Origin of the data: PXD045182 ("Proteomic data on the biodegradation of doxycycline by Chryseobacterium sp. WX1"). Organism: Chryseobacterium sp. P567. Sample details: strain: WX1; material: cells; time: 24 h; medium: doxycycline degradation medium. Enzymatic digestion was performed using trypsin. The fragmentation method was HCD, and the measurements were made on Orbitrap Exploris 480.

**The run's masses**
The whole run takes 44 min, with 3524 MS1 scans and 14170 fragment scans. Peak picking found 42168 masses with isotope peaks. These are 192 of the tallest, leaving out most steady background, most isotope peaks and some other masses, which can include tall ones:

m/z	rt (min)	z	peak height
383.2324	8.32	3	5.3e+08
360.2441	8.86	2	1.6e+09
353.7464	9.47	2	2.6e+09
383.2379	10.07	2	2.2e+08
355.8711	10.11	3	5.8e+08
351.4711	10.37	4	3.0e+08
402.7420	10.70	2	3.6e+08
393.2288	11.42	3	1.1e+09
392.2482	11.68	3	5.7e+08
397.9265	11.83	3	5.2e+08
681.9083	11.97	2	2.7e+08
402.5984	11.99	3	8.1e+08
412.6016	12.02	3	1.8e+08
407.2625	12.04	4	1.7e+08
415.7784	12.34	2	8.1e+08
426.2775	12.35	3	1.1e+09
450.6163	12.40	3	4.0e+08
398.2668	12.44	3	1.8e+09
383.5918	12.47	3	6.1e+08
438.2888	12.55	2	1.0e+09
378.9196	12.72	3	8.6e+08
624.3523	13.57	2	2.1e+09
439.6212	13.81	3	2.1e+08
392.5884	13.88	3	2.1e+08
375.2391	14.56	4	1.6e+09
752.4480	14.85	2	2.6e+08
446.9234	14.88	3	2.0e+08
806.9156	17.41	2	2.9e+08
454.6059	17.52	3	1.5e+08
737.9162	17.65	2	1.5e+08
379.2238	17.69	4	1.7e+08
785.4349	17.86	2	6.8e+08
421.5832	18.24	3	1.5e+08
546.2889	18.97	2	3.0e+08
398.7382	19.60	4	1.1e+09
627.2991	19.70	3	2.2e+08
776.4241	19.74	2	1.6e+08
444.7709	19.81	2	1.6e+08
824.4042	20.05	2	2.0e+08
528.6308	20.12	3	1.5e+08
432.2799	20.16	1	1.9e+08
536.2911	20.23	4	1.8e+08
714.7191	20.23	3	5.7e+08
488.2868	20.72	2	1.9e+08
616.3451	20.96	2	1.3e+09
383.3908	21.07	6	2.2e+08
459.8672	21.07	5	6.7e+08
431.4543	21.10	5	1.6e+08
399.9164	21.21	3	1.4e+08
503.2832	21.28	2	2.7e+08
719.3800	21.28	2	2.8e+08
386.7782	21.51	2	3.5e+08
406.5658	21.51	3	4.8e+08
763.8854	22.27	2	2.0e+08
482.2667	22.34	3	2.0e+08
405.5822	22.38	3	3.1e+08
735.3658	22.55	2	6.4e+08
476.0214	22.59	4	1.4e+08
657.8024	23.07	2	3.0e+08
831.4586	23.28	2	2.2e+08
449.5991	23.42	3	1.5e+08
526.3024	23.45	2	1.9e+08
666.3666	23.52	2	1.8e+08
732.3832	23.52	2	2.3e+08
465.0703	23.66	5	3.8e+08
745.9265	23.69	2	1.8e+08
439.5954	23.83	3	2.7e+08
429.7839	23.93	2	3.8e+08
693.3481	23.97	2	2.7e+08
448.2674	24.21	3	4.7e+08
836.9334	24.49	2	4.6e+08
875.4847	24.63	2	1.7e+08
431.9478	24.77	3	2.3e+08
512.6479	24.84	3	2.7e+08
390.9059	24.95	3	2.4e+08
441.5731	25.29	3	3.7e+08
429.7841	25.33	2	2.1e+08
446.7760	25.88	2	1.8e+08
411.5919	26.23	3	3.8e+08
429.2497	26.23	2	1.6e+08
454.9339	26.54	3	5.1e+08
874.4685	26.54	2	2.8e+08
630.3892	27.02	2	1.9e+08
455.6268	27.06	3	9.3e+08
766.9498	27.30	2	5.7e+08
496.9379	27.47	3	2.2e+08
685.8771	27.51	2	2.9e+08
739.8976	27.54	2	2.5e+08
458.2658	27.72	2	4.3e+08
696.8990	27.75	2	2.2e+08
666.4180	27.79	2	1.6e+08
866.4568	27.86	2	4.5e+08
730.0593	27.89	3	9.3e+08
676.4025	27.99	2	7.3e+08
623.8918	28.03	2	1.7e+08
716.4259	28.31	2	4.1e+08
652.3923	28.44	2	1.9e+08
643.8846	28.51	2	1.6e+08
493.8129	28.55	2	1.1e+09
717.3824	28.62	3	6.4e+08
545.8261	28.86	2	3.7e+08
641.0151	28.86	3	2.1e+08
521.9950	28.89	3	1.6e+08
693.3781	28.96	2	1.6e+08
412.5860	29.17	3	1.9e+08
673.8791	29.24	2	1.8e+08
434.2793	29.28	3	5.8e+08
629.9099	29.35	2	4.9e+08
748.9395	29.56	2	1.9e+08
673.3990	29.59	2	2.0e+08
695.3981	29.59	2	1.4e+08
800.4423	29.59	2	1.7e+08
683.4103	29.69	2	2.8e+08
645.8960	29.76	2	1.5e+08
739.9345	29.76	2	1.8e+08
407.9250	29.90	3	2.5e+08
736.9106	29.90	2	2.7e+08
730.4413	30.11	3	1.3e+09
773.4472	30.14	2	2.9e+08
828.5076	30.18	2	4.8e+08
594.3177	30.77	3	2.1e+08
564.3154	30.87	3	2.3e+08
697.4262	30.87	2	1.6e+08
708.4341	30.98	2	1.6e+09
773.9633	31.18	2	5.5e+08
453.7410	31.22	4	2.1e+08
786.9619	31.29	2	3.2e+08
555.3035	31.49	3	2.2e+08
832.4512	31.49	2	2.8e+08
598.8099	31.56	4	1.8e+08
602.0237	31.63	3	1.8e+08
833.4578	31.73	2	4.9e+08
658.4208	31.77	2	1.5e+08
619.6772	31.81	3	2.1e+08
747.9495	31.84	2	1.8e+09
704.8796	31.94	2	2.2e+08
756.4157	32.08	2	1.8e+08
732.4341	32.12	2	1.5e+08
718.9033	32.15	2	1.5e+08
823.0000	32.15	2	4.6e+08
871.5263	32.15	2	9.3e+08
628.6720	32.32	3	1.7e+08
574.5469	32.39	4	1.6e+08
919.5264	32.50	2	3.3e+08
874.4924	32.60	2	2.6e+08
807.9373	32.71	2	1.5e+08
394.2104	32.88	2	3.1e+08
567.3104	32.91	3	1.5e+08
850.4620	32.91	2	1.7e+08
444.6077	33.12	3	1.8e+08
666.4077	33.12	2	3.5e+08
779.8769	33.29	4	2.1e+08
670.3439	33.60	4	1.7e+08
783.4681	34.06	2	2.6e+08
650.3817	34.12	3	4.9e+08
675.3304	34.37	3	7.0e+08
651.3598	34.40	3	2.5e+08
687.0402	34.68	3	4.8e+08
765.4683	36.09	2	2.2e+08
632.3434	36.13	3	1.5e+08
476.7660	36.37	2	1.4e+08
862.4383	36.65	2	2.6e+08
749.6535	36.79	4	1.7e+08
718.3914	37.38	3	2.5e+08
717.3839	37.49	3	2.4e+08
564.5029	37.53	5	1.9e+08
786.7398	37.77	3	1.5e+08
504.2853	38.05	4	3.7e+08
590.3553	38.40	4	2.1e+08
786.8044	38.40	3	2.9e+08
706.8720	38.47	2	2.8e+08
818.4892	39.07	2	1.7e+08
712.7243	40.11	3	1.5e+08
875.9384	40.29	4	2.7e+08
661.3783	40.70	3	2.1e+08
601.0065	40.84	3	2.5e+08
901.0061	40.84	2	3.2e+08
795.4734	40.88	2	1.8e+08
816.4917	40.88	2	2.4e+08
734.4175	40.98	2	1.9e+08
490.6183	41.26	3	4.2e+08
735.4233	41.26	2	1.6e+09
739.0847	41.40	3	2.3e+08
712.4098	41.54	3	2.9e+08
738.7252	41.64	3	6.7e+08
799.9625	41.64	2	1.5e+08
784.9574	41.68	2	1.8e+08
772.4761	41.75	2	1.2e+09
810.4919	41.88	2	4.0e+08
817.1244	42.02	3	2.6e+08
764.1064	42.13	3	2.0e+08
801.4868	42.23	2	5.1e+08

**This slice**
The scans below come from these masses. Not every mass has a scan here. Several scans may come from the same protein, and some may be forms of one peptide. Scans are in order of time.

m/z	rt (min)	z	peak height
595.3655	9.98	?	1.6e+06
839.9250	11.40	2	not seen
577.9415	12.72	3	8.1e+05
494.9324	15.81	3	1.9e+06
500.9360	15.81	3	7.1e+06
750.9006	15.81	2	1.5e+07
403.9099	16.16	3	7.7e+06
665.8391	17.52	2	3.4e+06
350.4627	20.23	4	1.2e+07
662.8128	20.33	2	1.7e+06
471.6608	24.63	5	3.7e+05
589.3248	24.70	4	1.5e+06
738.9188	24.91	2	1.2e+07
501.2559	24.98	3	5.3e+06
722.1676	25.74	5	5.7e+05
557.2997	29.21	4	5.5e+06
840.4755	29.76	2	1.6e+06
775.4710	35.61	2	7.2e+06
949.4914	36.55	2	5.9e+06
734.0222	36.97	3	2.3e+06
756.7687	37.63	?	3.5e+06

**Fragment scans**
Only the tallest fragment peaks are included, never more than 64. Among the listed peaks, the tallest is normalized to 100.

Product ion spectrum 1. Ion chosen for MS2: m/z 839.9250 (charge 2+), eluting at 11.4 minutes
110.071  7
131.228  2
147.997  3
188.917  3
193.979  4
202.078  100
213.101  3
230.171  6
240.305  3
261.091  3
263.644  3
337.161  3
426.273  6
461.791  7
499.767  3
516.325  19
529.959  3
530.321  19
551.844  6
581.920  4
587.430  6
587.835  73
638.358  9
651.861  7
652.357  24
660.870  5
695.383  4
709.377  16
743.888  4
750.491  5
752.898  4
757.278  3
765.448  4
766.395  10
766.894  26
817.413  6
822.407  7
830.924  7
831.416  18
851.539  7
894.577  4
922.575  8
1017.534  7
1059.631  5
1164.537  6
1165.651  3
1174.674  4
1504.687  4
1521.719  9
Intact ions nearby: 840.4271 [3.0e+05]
Best candidate: (+229.16)-K(+229.16)YTAHDENNE
Posterior probability: 0.99
Fragment annotation:
* 757.278 = y6
* 587.430 = b1
* 750.491 = b2
* 851.539 = b3
* 922.575 = b4
* 1059.631 = b5
* 530.321 = b5^2
* 587.835 = b6^2
* 652.357 = b7^2
* 709.377 = b8^2
* 766.395 = b9^2
* 894.577 = a4
* 830.924 = precursor-H2O^2
* 831.416 = precursor-NH3^2
* 110.071 = Imm-H
* 230.171 = intact tag

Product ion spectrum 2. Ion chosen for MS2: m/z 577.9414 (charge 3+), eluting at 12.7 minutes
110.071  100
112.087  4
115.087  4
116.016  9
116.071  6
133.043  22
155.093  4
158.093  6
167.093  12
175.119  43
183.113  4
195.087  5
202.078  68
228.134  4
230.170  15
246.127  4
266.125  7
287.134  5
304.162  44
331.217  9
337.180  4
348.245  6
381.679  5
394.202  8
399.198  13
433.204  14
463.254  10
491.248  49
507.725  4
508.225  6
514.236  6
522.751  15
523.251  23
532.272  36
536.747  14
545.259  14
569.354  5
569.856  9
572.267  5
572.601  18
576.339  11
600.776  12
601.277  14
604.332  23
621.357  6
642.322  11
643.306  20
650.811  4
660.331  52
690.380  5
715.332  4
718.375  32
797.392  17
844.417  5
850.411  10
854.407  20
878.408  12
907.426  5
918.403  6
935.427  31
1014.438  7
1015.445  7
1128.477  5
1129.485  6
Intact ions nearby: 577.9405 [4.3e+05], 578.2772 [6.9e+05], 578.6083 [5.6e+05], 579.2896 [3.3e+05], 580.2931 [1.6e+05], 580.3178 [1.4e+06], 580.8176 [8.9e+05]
Best candidate: (+229.16)-TC(+57.02)LNC(+57.02)GHQVEER
Posterior probability: 0.99
Fragment annotation:
* 175.119 = y1
* 304.162 = y2
* 433.204 = y3
* 532.272 = y4
* 660.331 = y5
* 797.392 = y6
* 399.198 = y6^2
* 854.407 = y7
* 1014.438 = y8
* 507.725 = y8^2
* 1128.477 = y9
* 331.217 = b1
* 491.248 = b2
* 604.332 = b3
* 718.375 = b4
* 878.408 = b5
* 935.427 = b6
* 536.747 = b7^2
* 600.776 = b8^2
* 158.093 = y1-NH3
* 287.134 = y2-NH3
* 642.322 = y5-H2O
* 643.306 = y5-NH3
* 918.403 = b6-NH3
* 463.254 = a2
* 576.339 = a3
* 690.380 = a4
* 850.411 = a5
* 907.426 = a6
* 572.267 = precursor-NH3^3
* 167.093 = internal GH-CO
* 195.087 = internal GH
* 228.134 = internal LN
* 266.125 = internal HQ
* 110.071 = Imm-H
* 112.087 = Imm-R-NH3
* 133.043 = Imm-C(cam)
* 230.170 = intact tag
* 601.277 = b8^2 M+1
* 1015.445 = y8 M+1
* 1129.485 = y9 M+1

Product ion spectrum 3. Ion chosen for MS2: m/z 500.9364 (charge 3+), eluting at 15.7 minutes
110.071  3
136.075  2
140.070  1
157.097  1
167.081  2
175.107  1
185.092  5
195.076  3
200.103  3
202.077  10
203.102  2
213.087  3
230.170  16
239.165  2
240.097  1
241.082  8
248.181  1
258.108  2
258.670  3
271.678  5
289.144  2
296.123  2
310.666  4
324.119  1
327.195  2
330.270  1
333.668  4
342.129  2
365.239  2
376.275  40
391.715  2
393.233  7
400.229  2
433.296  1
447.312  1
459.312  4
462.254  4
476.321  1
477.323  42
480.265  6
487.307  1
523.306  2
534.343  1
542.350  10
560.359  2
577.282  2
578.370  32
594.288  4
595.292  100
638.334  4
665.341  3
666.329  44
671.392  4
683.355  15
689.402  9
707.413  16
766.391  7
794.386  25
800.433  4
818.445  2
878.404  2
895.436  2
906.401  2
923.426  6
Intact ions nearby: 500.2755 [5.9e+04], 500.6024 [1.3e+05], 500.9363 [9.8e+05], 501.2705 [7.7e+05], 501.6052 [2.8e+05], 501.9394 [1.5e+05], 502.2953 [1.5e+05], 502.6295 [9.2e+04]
Best candidate: (+229.16)-YSDAQETTK(+229.16)
Posterior probability: 0.99
Fragment annotation:
* 376.275 = y1
* 477.323 = y2
* 239.165 = y2^2
* 578.370 = y3
* 707.413 = y4
* 393.233 = b1
* 480.265 = b2
* 595.292 = b3
* 666.329 = b4
* 794.386 = b5
* 923.426 = b6
* 459.312 = y2-H2O
* 560.359 = y3-H2O
* 689.402 = y4-H2O
* 818.445 = y5-NH3
* 462.254 = b2-H2O
* 577.282 = b3-H2O
* 906.401 = b6-NH3
* 365.239 = a1
* 638.334 = a4
* 766.391 = a5
* 895.436 = a6
* 175.107 = internal TT-CO
* 185.092 = internal TT-H2O
* 200.103 = internal AQ
* 203.102 = internal TT
* 240.097 = internal QE-H2O
* 258.108 = internal QE
* 136.075 = Imm-Y
* 230.170 = intact tag

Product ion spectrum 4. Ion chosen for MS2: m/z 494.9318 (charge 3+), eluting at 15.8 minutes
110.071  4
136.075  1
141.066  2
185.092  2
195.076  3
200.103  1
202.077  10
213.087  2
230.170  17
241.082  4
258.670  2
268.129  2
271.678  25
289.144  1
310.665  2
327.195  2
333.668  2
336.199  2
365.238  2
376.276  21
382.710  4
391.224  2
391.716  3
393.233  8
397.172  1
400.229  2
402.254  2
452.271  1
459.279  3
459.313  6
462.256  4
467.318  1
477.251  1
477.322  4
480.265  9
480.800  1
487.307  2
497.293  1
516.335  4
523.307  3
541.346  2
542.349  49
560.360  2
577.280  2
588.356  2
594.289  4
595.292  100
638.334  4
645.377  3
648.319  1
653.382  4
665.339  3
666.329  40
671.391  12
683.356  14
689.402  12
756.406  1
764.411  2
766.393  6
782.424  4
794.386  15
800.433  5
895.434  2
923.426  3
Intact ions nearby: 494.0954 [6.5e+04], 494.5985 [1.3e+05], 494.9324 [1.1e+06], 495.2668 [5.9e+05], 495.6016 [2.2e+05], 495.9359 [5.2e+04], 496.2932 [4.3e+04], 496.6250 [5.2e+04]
Against scan 3, the neutral mass is about 18.01 Da lighter. Shared peaks include scan 3's b1, b2, b3, b4, b5, b6, y1 and y2. Shifted by that mass: that scan's y3 to 560.360, y4 to 689.402.
Best candidate: (+229.16)-YSDAQET(-18.01)TK(+229.16)
Posterior probability: 0.75
Runners-up: (+229.16)-YSDAQETT(-18.01)K(+229.16) (prob. 0.10)
Too few site-determining ions to place the modification firmly.
Fragment annotation (top candidate):
* 376.276 = y1
* 477.322 = y2
* 560.360 = y3
* 689.402 = y4
* 393.233 = b1
* 480.265 = b2
* 595.292 = b3
* 666.329 = b4
* 794.386 = b5
* 923.426 = b6
* 459.313 = y2-H2O
* 542.349 = y3-H2O
* 271.678 = y3-H2O^2
* 671.391 = y4-H2O
* 336.199 = y4-H2O^2
* 800.433 = y5-NH3
* 400.229 = y5-H2O^2
* 462.256 = b2-H2O
* 577.280 = b3-H2O
* 648.319 = b4-H2O
* 365.238 = a1
* 452.271 = a2
* 638.334 = a4
* 766.393 = a5
* 895.434 = a6
* 185.092 = internal T(-18.01)T
* 195.076 = internal ET(-18.01)-H2O
* 200.103 = internal AQ
* 213.087 = internal ET(-18.01)
* 136.075 = Imm-Y
* 230.170 = intact tag

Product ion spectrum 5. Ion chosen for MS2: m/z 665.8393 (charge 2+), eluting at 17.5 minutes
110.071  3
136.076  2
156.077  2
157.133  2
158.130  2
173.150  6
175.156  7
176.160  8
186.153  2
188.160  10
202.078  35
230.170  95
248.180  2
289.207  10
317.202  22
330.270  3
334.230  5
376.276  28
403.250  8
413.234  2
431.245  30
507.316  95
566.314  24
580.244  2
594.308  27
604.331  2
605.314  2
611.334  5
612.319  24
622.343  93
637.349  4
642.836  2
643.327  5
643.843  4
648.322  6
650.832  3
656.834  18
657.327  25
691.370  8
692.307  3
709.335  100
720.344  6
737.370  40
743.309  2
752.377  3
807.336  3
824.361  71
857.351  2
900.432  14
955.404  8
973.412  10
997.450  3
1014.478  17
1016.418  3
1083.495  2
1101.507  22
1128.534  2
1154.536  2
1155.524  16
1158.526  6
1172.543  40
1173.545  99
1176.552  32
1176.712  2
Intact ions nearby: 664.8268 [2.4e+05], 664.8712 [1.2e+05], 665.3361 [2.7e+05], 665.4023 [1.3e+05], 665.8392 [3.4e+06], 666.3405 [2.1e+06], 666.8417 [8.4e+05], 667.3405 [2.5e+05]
Best candidate: (+229.16)-SNYN(+0.98)DMK(+229.16)
Posterior probability: 0.99
Fragment annotation:
* 376.276 = y1
* 507.316 = y2
* 622.343 = y3
* 737.370 = y4
* 900.432 = y5
* 1014.478 = y6
* 317.202 = b1
* 431.245 = b2
* 594.308 = b3
* 709.335 = b4
* 824.361 = b5
* 955.404 = b6
* 604.331 = y3-H2O
* 605.314 = y3-NH3
* 720.344 = y4-NH3
* 997.450 = y6-NH3
* 413.234 = b2-H2O
* 692.307 = b4-NH3
* 807.336 = b5-NH3
* 289.207 = a1
* 403.250 = a2
* 566.314 = a3
* 656.834 = precursor-H2O^2
* 657.327 = precursor-NH3^2
* 136.076 = Imm-Y
* 230.170 = intact tag

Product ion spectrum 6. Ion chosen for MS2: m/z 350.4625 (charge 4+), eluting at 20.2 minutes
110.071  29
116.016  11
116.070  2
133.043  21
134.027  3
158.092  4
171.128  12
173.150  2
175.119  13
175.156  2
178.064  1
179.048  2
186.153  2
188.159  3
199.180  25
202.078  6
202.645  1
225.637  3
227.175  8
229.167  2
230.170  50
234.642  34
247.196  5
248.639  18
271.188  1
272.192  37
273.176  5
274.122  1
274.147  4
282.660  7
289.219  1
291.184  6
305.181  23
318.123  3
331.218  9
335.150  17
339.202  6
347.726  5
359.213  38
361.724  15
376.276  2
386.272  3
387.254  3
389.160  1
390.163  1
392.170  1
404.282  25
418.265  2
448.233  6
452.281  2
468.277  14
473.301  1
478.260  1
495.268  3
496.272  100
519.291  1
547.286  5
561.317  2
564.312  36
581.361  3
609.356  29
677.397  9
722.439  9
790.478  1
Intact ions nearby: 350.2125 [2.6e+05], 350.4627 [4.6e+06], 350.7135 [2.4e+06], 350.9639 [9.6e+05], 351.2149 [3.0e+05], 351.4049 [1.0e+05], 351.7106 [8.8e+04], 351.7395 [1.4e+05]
Best candidate: no reliable match

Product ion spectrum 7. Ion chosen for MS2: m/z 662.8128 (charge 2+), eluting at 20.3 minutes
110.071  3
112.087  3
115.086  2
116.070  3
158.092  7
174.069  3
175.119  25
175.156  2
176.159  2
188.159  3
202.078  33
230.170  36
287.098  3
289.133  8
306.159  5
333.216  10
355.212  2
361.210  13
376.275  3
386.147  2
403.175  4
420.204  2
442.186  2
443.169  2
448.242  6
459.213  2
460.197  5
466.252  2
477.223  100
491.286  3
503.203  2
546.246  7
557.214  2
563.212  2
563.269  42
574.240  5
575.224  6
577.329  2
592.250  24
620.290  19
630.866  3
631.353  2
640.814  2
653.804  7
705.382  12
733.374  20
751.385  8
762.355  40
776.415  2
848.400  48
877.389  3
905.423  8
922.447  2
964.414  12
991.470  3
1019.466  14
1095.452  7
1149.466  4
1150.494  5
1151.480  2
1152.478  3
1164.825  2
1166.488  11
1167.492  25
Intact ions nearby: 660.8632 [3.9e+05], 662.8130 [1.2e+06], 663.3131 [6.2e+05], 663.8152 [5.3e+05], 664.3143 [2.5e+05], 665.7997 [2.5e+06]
Best candidate: (+229.16)-MSDGLN(+0.98)GNMR
Posterior probability: 0.99
Fragment annotation:
* 175.119 = y1
* 306.159 = y2
* 420.204 = y3
* 477.223 = y4
* 592.250 = y5
* 762.355 = y7
* 877.389 = y8
* 964.414 = y9
* 361.210 = b1
* 448.242 = b2
* 563.269 = b3
* 620.290 = b4
* 733.374 = b5
* 848.400 = b6
* 905.423 = b7
* 1019.466 = b8
* 158.092 = y1-NH3
* 289.133 = y2-NH3
* 403.175 = y3-NH3
* 459.213 = y4-H2O
* 460.197 = y4-NH3
* 575.224 = y5-NH3
* 333.216 = a1
* 705.382 = a5
* 991.470 = a8
* 653.804 = precursor-H2O^2
* 287.098 = internal N(+0.98)GN
* 112.087 = Imm-R-NH3
* 230.170 = intact tag

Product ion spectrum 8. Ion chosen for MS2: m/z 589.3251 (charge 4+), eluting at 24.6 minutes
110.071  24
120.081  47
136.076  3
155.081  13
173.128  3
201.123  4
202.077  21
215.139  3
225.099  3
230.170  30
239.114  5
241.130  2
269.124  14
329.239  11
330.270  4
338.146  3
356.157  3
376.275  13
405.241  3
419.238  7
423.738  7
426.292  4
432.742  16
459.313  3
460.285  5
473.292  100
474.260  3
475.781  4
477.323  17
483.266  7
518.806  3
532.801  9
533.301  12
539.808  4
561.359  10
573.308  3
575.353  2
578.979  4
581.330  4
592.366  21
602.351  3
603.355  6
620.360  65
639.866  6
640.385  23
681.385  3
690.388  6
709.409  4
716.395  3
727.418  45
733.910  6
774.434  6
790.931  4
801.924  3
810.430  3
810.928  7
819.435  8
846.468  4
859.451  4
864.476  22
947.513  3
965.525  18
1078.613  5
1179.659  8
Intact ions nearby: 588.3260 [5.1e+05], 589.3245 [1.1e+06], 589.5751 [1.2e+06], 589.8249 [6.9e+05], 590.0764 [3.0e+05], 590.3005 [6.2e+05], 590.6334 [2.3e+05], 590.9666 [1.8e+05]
Best candidate: K(+229.16)DFPGNSTVTLTHSYTK(+229.16)
Posterior probability: 0.98
Fragment annotation:
* 376.275 = y1
* 477.323 = y2
* 640.385 = y3
* 727.418 = y4
* 864.476 = y5
* 432.742 = y5^2
* 965.525 = y6
* 483.266 = y6^2
* 1078.613 = y7
* 539.808 = y7^2
* 1179.659 = y8
* 639.866 = y9^2
* 690.388 = y10^2
* 733.910 = y11^2
* 790.931 = y12^2
* 819.435 = y13^2
* 578.979 = y14^3
* 473.292 = b2
* 620.360 = b3
* 774.434 = b5
* 459.313 = y2-H2O
* 709.409 = y4-H2O
* 846.468 = y5-H2O
* 423.738 = y5-H2O^2
* 947.513 = y6-H2O
* 474.260 = y6-H2O^2
* 581.330 = y8-H2O^2
* 681.385 = y10-H2O^2
* 810.430 = y13-H2O^2
* 810.928 = y13-NH3^2
* 859.451 = y14-NH3^2
* 602.351 = b3-H2O
* 330.270 = a1
* 592.366 = a3
* 155.081 = internal PG
* 173.128 = internal TV-CO
* 201.123 = internal TV
* 215.139 = internal TL
* 225.099 = internal HS
* 239.114 = internal TH
* 269.124 = internal PGN
* 356.157 = internal PGNS
* 110.071 = Imm-H
* 120.081 = Imm-F
* 136.076 = Imm-Y
* 230.170 = intact tag

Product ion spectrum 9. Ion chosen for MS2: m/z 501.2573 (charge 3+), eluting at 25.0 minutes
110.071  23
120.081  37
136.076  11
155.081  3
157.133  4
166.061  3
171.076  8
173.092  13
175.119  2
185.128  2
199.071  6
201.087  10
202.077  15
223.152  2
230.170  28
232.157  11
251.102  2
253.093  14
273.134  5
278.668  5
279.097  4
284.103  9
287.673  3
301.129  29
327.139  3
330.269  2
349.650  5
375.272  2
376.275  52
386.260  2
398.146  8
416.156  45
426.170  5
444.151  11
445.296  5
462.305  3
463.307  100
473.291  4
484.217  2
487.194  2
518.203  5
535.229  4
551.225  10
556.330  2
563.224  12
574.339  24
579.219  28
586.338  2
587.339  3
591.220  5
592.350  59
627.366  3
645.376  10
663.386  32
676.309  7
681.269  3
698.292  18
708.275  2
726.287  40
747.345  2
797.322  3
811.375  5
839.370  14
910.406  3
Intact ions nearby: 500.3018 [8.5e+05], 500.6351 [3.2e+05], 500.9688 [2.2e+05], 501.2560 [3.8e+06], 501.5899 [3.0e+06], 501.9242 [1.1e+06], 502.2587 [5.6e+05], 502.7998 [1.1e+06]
Best candidate: YHDYFLAESK(+229.16)
Posterior probability: 0.99
Fragment annotation:
* 376.275 = y1
* 463.307 = y2
* 232.157 = y2^2
* 592.350 = y3
* 663.386 = y4
* 301.129 = b2
* 416.156 = b3
* 579.219 = b4
* 726.287 = b5
* 839.370 = b6
* 910.406 = b7
* 445.296 = y2-H2O
* 223.152 = y2-H2O^2
* 574.339 = y3-H2O
* 287.673 = y3-H2O^2
* 645.376 = y4-H2O
* 398.146 = b3-H2O
* 708.275 = b5-H2O
* 273.134 = a2
* 551.225 = a4
* 698.292 = a5
* 811.375 = a6
* 157.133 = internal LA-CO
* 173.092 = internal AE-CO
* 185.128 = internal LA
* 201.087 = internal AE
* 251.102 = internal DY-CO
* 253.093 = internal HD
* 279.097 = internal DY
* 563.224 = internal HDYF
* 110.071 = Imm-H
* 120.081 = Imm-F
* 136.076 = Imm-Y
* 230.170 = intact tag

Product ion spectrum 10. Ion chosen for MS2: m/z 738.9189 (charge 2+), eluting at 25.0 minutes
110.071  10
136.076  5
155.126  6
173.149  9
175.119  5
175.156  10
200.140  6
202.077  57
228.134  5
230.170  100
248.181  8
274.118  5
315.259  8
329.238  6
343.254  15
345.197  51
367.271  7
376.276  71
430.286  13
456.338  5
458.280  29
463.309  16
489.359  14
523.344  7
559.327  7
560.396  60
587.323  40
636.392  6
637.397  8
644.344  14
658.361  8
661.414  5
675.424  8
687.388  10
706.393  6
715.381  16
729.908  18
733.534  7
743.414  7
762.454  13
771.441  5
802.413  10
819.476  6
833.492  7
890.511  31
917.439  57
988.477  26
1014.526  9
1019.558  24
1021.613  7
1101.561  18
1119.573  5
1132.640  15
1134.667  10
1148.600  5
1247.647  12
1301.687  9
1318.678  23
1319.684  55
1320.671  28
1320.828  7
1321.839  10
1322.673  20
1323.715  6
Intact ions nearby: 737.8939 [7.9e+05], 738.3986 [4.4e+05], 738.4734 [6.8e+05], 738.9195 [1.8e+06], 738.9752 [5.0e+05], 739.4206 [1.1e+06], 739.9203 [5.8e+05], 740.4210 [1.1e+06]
Best candidate: (+229.16)-DIEGASDAIK(+229.16)
Posterior probability: 0.99
Fragment annotation:
* 376.276 = y1
* 489.359 = y2
* 560.396 = y3
* 675.424 = y4
* 762.454 = y5
* 833.492 = y6
* 890.511 = y7
* 1019.558 = y8
* 1132.640 = y9
* 345.197 = b1
* 458.280 = b2
* 587.323 = b3
* 644.344 = b4
* 715.381 = b5
* 802.413 = b6
* 917.439 = b7
* 988.477 = b8
* 1101.561 = b9
* 430.286 = a2
* 559.327 = a3
* 687.388 = a5
* 729.908 = precursor-H2O^2
* 230.170 = intact tag

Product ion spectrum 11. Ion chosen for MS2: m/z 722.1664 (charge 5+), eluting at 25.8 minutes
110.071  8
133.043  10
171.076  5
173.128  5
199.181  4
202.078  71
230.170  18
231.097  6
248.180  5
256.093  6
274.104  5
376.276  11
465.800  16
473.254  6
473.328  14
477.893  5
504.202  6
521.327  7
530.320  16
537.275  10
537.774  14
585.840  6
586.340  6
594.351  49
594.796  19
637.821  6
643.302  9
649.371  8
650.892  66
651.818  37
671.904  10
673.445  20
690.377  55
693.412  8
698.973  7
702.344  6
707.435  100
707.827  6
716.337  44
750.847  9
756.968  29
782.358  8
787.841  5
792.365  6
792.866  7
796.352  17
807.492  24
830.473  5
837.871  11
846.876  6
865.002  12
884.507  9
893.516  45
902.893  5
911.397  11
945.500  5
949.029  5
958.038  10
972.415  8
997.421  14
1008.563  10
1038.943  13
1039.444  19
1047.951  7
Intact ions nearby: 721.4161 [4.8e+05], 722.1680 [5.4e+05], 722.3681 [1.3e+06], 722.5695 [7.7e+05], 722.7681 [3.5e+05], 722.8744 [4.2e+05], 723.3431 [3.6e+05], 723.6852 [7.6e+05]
Best candidate: K(+229.16)YTAHDENNEC(+57.02)TEGDTVLIQETRPLSK(+229.16)
Posterior probability: 0.99
Fragment annotation:
* 376.276 = y1
* 673.445 = y4
* 465.800 = y6^2
* 530.320 = y7^2
* 594.351 = y8^2
* 650.892 = y9^2
* 707.435 = y10^2
* 756.968 = y11^2
* 807.492 = y12^2
* 865.002 = y13^2
* 893.516 = y14^2
* 958.038 = y15^2
* 1008.563 = y16^2
* 521.327 = b2
* 693.412 = b4
* 830.473 = b5
* 945.500 = b6
* 473.254 = b6^2
* 537.774 = b7^2
* 594.796 = b8^2
* 651.818 = b9^2
* 716.337 = b10^2
* 477.893 = b10^3
* 796.352 = b11^2
* 846.876 = b12^2
* 911.397 = b13^2
* 997.421 = b15^2
* 1047.951 = b16^2
* 698.973 = b16^3
* 585.840 = y8-NH3^2
* 884.507 = y14-H2O^2
* 949.029 = y15-H2O^2
* 643.302 = b9-NH3^2
* 707.827 = b10-NH3^2
* 787.841 = b11-NH3^2
* 837.871 = b12-H2O^2
* 902.893 = b13-NH3^2
* 1038.943 = b16-H2O^2
* 231.097 = internal TE
* 256.093 = internal GDT-H2O
* 274.104 = internal GDT
* 110.071 = Imm-H
* 133.043 = Imm-C(cam)
* 230.170 = intact tag
* 586.340 = y8-NH3^2 M+1
* 1039.444 = b16-H2O^2 M+1

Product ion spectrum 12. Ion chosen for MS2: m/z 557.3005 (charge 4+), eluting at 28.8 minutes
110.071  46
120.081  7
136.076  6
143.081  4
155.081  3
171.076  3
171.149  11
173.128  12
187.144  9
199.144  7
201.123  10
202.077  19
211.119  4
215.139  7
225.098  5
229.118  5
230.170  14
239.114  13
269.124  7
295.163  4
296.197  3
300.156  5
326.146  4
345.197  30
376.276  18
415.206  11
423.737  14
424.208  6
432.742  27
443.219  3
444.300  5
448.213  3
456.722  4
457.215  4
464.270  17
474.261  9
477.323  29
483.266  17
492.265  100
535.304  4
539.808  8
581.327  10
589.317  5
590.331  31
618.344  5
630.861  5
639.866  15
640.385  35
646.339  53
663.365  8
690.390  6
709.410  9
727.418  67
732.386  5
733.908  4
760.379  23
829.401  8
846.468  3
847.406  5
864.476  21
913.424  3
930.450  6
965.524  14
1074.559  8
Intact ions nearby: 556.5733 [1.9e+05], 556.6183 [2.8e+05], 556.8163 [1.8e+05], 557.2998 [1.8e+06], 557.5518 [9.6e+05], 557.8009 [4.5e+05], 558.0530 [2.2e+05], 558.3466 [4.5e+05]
Compared with scan 8, the neutral mass is about 128.10 Da lighter. Recurring here: that scan's y5, y5^2, y6, y6^2, y7^2, y9^2, y10^2 and y11^2. Shifted by that mass: that scan's b2 to 345.197 (b1 here), b3 to 492.265 (b2 here), b5 to 646.339 (b4 here).
Best candidate: (+229.16)-DFPGNSTVTLTHSYTK(+229.16)
Posterior probability: 0.99
Fragment annotation:
* 376.276 = y1
* 477.323 = y2
* 640.385 = y3
* 727.418 = y4
* 864.476 = y5
* 432.742 = y5^2
* 965.524 = y6
* 483.266 = y6^2
* 539.808 = y7^2
* 590.331 = y8^2
* 639.866 = y9^2
* 690.390 = y10^2
* 733.908 = y11^2
* 345.197 = b1
* 492.265 = b2
* 589.317 = b3
* 646.339 = b4
* 760.379 = b5
* 847.406 = b6
* 709.410 = y4-H2O
* 846.468 = y5-H2O
* 423.737 = y5-H2O^2
* 581.327 = y8-H2O^2
* 630.861 = y9-H2O^2
* 829.401 = b6-H2O
* 930.450 = b7-H2O
* 464.270 = a2
* 618.344 = a4
* 732.386 = a5
* 155.081 = internal PG
* 173.128 = internal TV-CO
* 187.144 = internal TL-CO
* 201.123 = internal TV
* 211.119 = internal TH-CO
* 215.139 = internal TL
* 225.098 = internal HS
* 239.114 = internal TH
* 269.124 = internal PGN
* 326.146 = internal THS
* 110.071 = Imm-H
* 120.081 = Imm-F
* 136.076 = Imm-Y
* 230.170 = intact tag

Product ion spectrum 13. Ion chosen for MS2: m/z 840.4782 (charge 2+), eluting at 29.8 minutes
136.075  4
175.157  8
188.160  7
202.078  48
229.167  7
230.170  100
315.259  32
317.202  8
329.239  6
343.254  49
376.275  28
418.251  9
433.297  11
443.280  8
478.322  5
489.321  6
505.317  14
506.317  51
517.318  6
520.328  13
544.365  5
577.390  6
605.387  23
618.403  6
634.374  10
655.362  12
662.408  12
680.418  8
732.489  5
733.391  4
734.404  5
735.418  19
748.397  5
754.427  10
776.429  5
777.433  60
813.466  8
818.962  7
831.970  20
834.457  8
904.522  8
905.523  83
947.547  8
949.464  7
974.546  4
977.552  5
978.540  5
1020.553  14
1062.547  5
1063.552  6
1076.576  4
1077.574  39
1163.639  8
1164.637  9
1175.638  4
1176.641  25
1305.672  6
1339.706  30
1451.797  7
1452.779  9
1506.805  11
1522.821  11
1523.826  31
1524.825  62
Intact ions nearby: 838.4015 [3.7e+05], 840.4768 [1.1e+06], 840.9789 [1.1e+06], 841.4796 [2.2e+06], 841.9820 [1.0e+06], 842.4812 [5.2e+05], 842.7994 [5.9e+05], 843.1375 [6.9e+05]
Best candidate: (+229.16)-STVSESELLEK(+229.16)
Posterior probability: 0.90
Fragment annotation:
* 376.275 = y1
* 505.317 = y2
* 618.403 = y3
* 947.547 = y6
* 1163.639 = y8
* 317.202 = b1
* 418.251 = b2
* 517.318 = b3
* 733.391 = b5
* 949.464 = b7
* 1062.547 = b8
* 1175.638 = b9
* 489.321 = a3
* 831.970 = precursor-NH3^2
* 230.170 = intact tag
* 1063.552 = b8 M+1
* 1164.637 = y8 M+1

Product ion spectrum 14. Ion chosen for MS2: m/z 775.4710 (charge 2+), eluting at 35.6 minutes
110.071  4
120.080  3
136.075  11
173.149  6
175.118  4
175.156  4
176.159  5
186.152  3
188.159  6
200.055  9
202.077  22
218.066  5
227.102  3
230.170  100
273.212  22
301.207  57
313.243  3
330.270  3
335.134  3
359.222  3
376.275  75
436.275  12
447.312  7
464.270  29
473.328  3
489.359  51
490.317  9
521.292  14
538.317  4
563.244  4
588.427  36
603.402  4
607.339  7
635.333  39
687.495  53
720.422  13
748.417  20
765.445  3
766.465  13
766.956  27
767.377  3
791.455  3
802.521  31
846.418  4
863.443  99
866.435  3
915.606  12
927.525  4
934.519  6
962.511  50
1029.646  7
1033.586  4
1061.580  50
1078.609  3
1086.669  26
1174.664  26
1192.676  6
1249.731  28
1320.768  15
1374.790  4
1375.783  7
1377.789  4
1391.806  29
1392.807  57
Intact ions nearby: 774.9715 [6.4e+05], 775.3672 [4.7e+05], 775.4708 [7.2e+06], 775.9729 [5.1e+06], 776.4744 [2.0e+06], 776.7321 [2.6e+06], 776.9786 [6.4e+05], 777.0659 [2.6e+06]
Best candidate: (+229.16)-AYGNIDVVIK(+229.16)
Posterior probability: 0.65
Runners-up: (+229.16)-AYGNIDVIVK(+229.16) (prob. 0.05)
Two adjacent residues could be the other way round.
Fragment annotation (top candidate):
* 376.275 = y1
* 489.359 = y2
* 588.427 = y3
* 687.495 = y4
* 802.521 = y5
* 915.606 = y6
* 1029.646 = y7
* 1086.669 = y8
* 1249.731 = y9
* 301.207 = b1
* 464.270 = b2
* 521.292 = b3
* 635.333 = b4
* 748.417 = b5
* 863.443 = b6
* 962.511 = b7
* 1061.580 = b8
* 1174.664 = b9
* 846.418 = b6-NH3
* 273.212 = a1
* 436.275 = a2
* 607.339 = a4
* 720.422 = a5
* 934.519 = a7
* 1033.586 = a8
* 766.465 = precursor-H2O^2
* 766.956 = precursor-NH3^2
* 335.134 = internal YGN
* 136.075 = Imm-Y
* 230.170 = intact tag

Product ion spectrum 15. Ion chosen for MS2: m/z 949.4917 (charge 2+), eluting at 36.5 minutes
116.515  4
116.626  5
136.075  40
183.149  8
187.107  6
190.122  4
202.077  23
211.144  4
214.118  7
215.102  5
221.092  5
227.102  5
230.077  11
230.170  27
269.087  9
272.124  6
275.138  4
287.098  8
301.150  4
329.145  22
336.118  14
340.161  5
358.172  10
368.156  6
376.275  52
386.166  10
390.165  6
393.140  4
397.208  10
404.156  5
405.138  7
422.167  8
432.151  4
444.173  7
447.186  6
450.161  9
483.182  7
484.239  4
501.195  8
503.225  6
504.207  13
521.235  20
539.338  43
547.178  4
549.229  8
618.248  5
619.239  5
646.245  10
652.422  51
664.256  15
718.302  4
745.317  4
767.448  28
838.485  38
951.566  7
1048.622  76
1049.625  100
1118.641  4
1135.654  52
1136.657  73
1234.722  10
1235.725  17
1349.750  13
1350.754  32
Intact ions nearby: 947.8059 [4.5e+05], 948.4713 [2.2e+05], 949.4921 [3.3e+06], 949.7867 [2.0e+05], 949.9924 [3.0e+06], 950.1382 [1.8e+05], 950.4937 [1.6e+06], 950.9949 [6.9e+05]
Best candidate: YGDGGVDVSPIADLYK(+229.16)
Posterior probability: 0.99
Fragment annotation:
* 376.275 = y1
* 539.338 = y2
* 652.422 = y3
* 767.448 = y4
* 838.485 = y5
* 951.566 = y6
* 1048.622 = y7
* 1135.654 = y8
* 1234.722 = y9
* 1349.750 = y10
* 221.092 = b2
* 336.118 = b3
* 393.140 = b4
* 450.161 = b5
* 549.229 = b6
* 664.256 = b7
* 432.151 = b5-H2O
* 646.245 = b7-H2O
* 745.317 = b8-H2O
* 422.167 = a5
* 521.235 = a6
* 183.149 = internal PI-CO
* 187.107 = internal VS
* 211.144 = internal PI
* 214.118 = internal GGV
* 215.102 = internal VD
* 230.077 = internal GDG
* 272.124 = internal GVD
* 287.098 = internal GDGG
* 329.145 = internal DGGV
* 397.208 = internal PIAD
* 136.075 = Imm-Y
* 230.170 = intact tag
* 1049.625 = y7 M+1

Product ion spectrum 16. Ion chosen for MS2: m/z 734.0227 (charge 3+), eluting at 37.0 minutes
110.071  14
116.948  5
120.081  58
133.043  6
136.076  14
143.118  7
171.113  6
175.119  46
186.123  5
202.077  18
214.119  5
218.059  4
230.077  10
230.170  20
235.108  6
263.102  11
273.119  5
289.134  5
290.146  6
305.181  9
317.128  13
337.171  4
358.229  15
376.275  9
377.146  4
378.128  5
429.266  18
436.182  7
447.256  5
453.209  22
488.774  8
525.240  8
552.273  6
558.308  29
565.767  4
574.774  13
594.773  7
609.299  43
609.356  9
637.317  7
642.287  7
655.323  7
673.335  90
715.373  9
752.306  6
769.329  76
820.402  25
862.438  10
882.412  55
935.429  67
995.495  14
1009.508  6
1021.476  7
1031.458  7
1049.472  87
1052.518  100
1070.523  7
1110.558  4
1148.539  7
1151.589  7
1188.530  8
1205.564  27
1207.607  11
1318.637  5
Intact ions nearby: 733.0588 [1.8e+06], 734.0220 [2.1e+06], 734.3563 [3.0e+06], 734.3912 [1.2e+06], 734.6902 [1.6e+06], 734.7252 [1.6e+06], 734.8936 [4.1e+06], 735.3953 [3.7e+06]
Best candidate: (+229.16)-QAEDFDNVGLLC(+57.02)GVYDR
Posterior probability: 0.99
Fragment annotation:
* 175.119 = y1
* 290.146 = y2
* 453.209 = y3
* 552.273 = y4
* 609.299 = y5
* 769.329 = y6
* 882.412 = y7
* 995.495 = y8
* 1052.518 = y9
* 1151.589 = y10
* 358.229 = b1
* 429.266 = b2
* 558.308 = b3
* 673.335 = b4
* 820.402 = b5
* 935.429 = b6
* 1049.472 = b7
* 1148.539 = b8
* 1205.564 = b9
* 1318.637 = b10
* 273.119 = y2-NH3
* 436.182 = y3-NH3
* 752.306 = y6-NH3
* 655.323 = b4-H2O
* 1031.458 = b7-H2O
* 1188.530 = b9-NH3
* 1021.476 = a7
* 143.118 = internal GL-CO
* 171.113 = internal GL
* 186.123 = internal NV-CO
* 214.119 = internal NV
* 218.059 = internal C(+57.02)G
* 230.077 = internal DN
* 235.108 = internal DF-CO
* 263.102 = internal DF
* 317.128 = internal C(+57.02)GV
* 377.146 = internal FDN
* 378.128 = internal DFD
* 120.081 = Imm-F
* 133.043 = Imm-C(cam)
* 136.076 = Imm-Y
* 230.170 = intact tag

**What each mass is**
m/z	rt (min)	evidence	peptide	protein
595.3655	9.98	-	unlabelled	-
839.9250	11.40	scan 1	(+229.16)-K(+229.16)YTAHDENNE	rpsQ
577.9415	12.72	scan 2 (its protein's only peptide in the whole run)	(+229.16)-TC(+57.02)LNC(+57.02)GHQVEER	DUF3667 domain-containing protein (A0A0N0IUC5) (rests on one peptide)
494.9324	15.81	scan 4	(+229.16)-YSDAQET(-18.01)TK(+229.16) (site uncertain)	Outer membrane protein transport protein (OMPP1/FadL/TodX) (A0A411DIS5)
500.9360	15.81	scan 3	(+229.16)-YSDAQETTK(+229.16)	Outer membrane protein transport protein (OMPP1/FadL/TodX) (A0A411DIS5)
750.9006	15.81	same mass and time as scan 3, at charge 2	(+229.16)-YSDAQETTK(+229.16)	Outer membrane protein transport protein (OMPP1/FadL/TodX) (A0A411DIS5)
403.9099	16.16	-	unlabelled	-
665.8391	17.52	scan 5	(+229.16)-SNYN(+0.98)DMK(+229.16)	Outer membrane protein transport protein (OMPP1/FadL/TodX) (A0A411DIS5)
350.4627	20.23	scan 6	unlabelled	-
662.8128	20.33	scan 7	(+229.16)-MSDGLN(+0.98)GNMR	TonB-dependent receptor (A0A411DNK5)
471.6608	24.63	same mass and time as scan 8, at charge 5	K(+229.16)DFPGNSTVTLTHSYTK(+229.16)	folD
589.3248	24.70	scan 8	K(+229.16)DFPGNSTVTLTHSYTK(+229.16)	folD
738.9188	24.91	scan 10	(+229.16)-DIEGASDAIK(+229.16)	TonB-dependent receptor (A0A411DNK5)
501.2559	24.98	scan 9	YHDYFLAESK(+229.16)	GTP cyclohydrolase 1 type 2 homolog (A0A411DLH3)
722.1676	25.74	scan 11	K(+229.16)YTAHDENNEC(+57.02)TEGDTVLIQETRPLSK(+229.16)	rpsQ
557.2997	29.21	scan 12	(+229.16)-DFPGNSTVTLTHSYTK(+229.16)	folD
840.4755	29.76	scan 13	(+229.16)-STVSESELLEK(+229.16)	folD
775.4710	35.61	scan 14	(+229.16)-AYGNIDVVIK(+229.16) (uncertain)	-
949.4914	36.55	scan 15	YGDGGVDVSPIADLYK(+229.16)	nadE
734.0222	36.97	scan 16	(+229.16)-QAEDFDNVGLLC(+57.02)GVYDR	GTP cyclohydrolase 1 type 2 homolog (A0A411DLH3)
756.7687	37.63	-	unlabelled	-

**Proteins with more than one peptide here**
- Scans 1 and 11: 2 peptides of Small ribosomal subunit protein uS17 (rpsQ, A0A1Z3W7D3, Chryseobacterium indologenes). These scans cover residues 44-70 of its 84 residues.
- Scans 3, 4 and 5: 2 peptides of Outer membrane protein transport protein (OMPP1/FadL/TodX) (EU348_03500, A0A411DIS5, Chryseobacterium indologenes). These scans cover residues 89-95 and 260-268 of its 437 residues.
- Scans 7 and 10: 2 peptides of TonB-dependent receptor (EU348_12045, A0A411DNK5, Chryseobacterium indologenes). These scans cover residues 147-156 and 739-748 of its 752 residues.
- Scans 8, 12 and 13: 3 peptides of Bifunctional protein FolD (folD, A0A1N7PNH1, Chryseobacterium gambrini). These scans cover residues 71-81 and 181-197 of its 294 residues.
- Scans 9 and 16: 2 peptides of GTP cyclohydrolase 1 type 2 homolog (EU348_08435, A0A411DLH3, Chryseobacterium indologenes). These scans cover residues 18-34 and 310-319 of its 365 residues.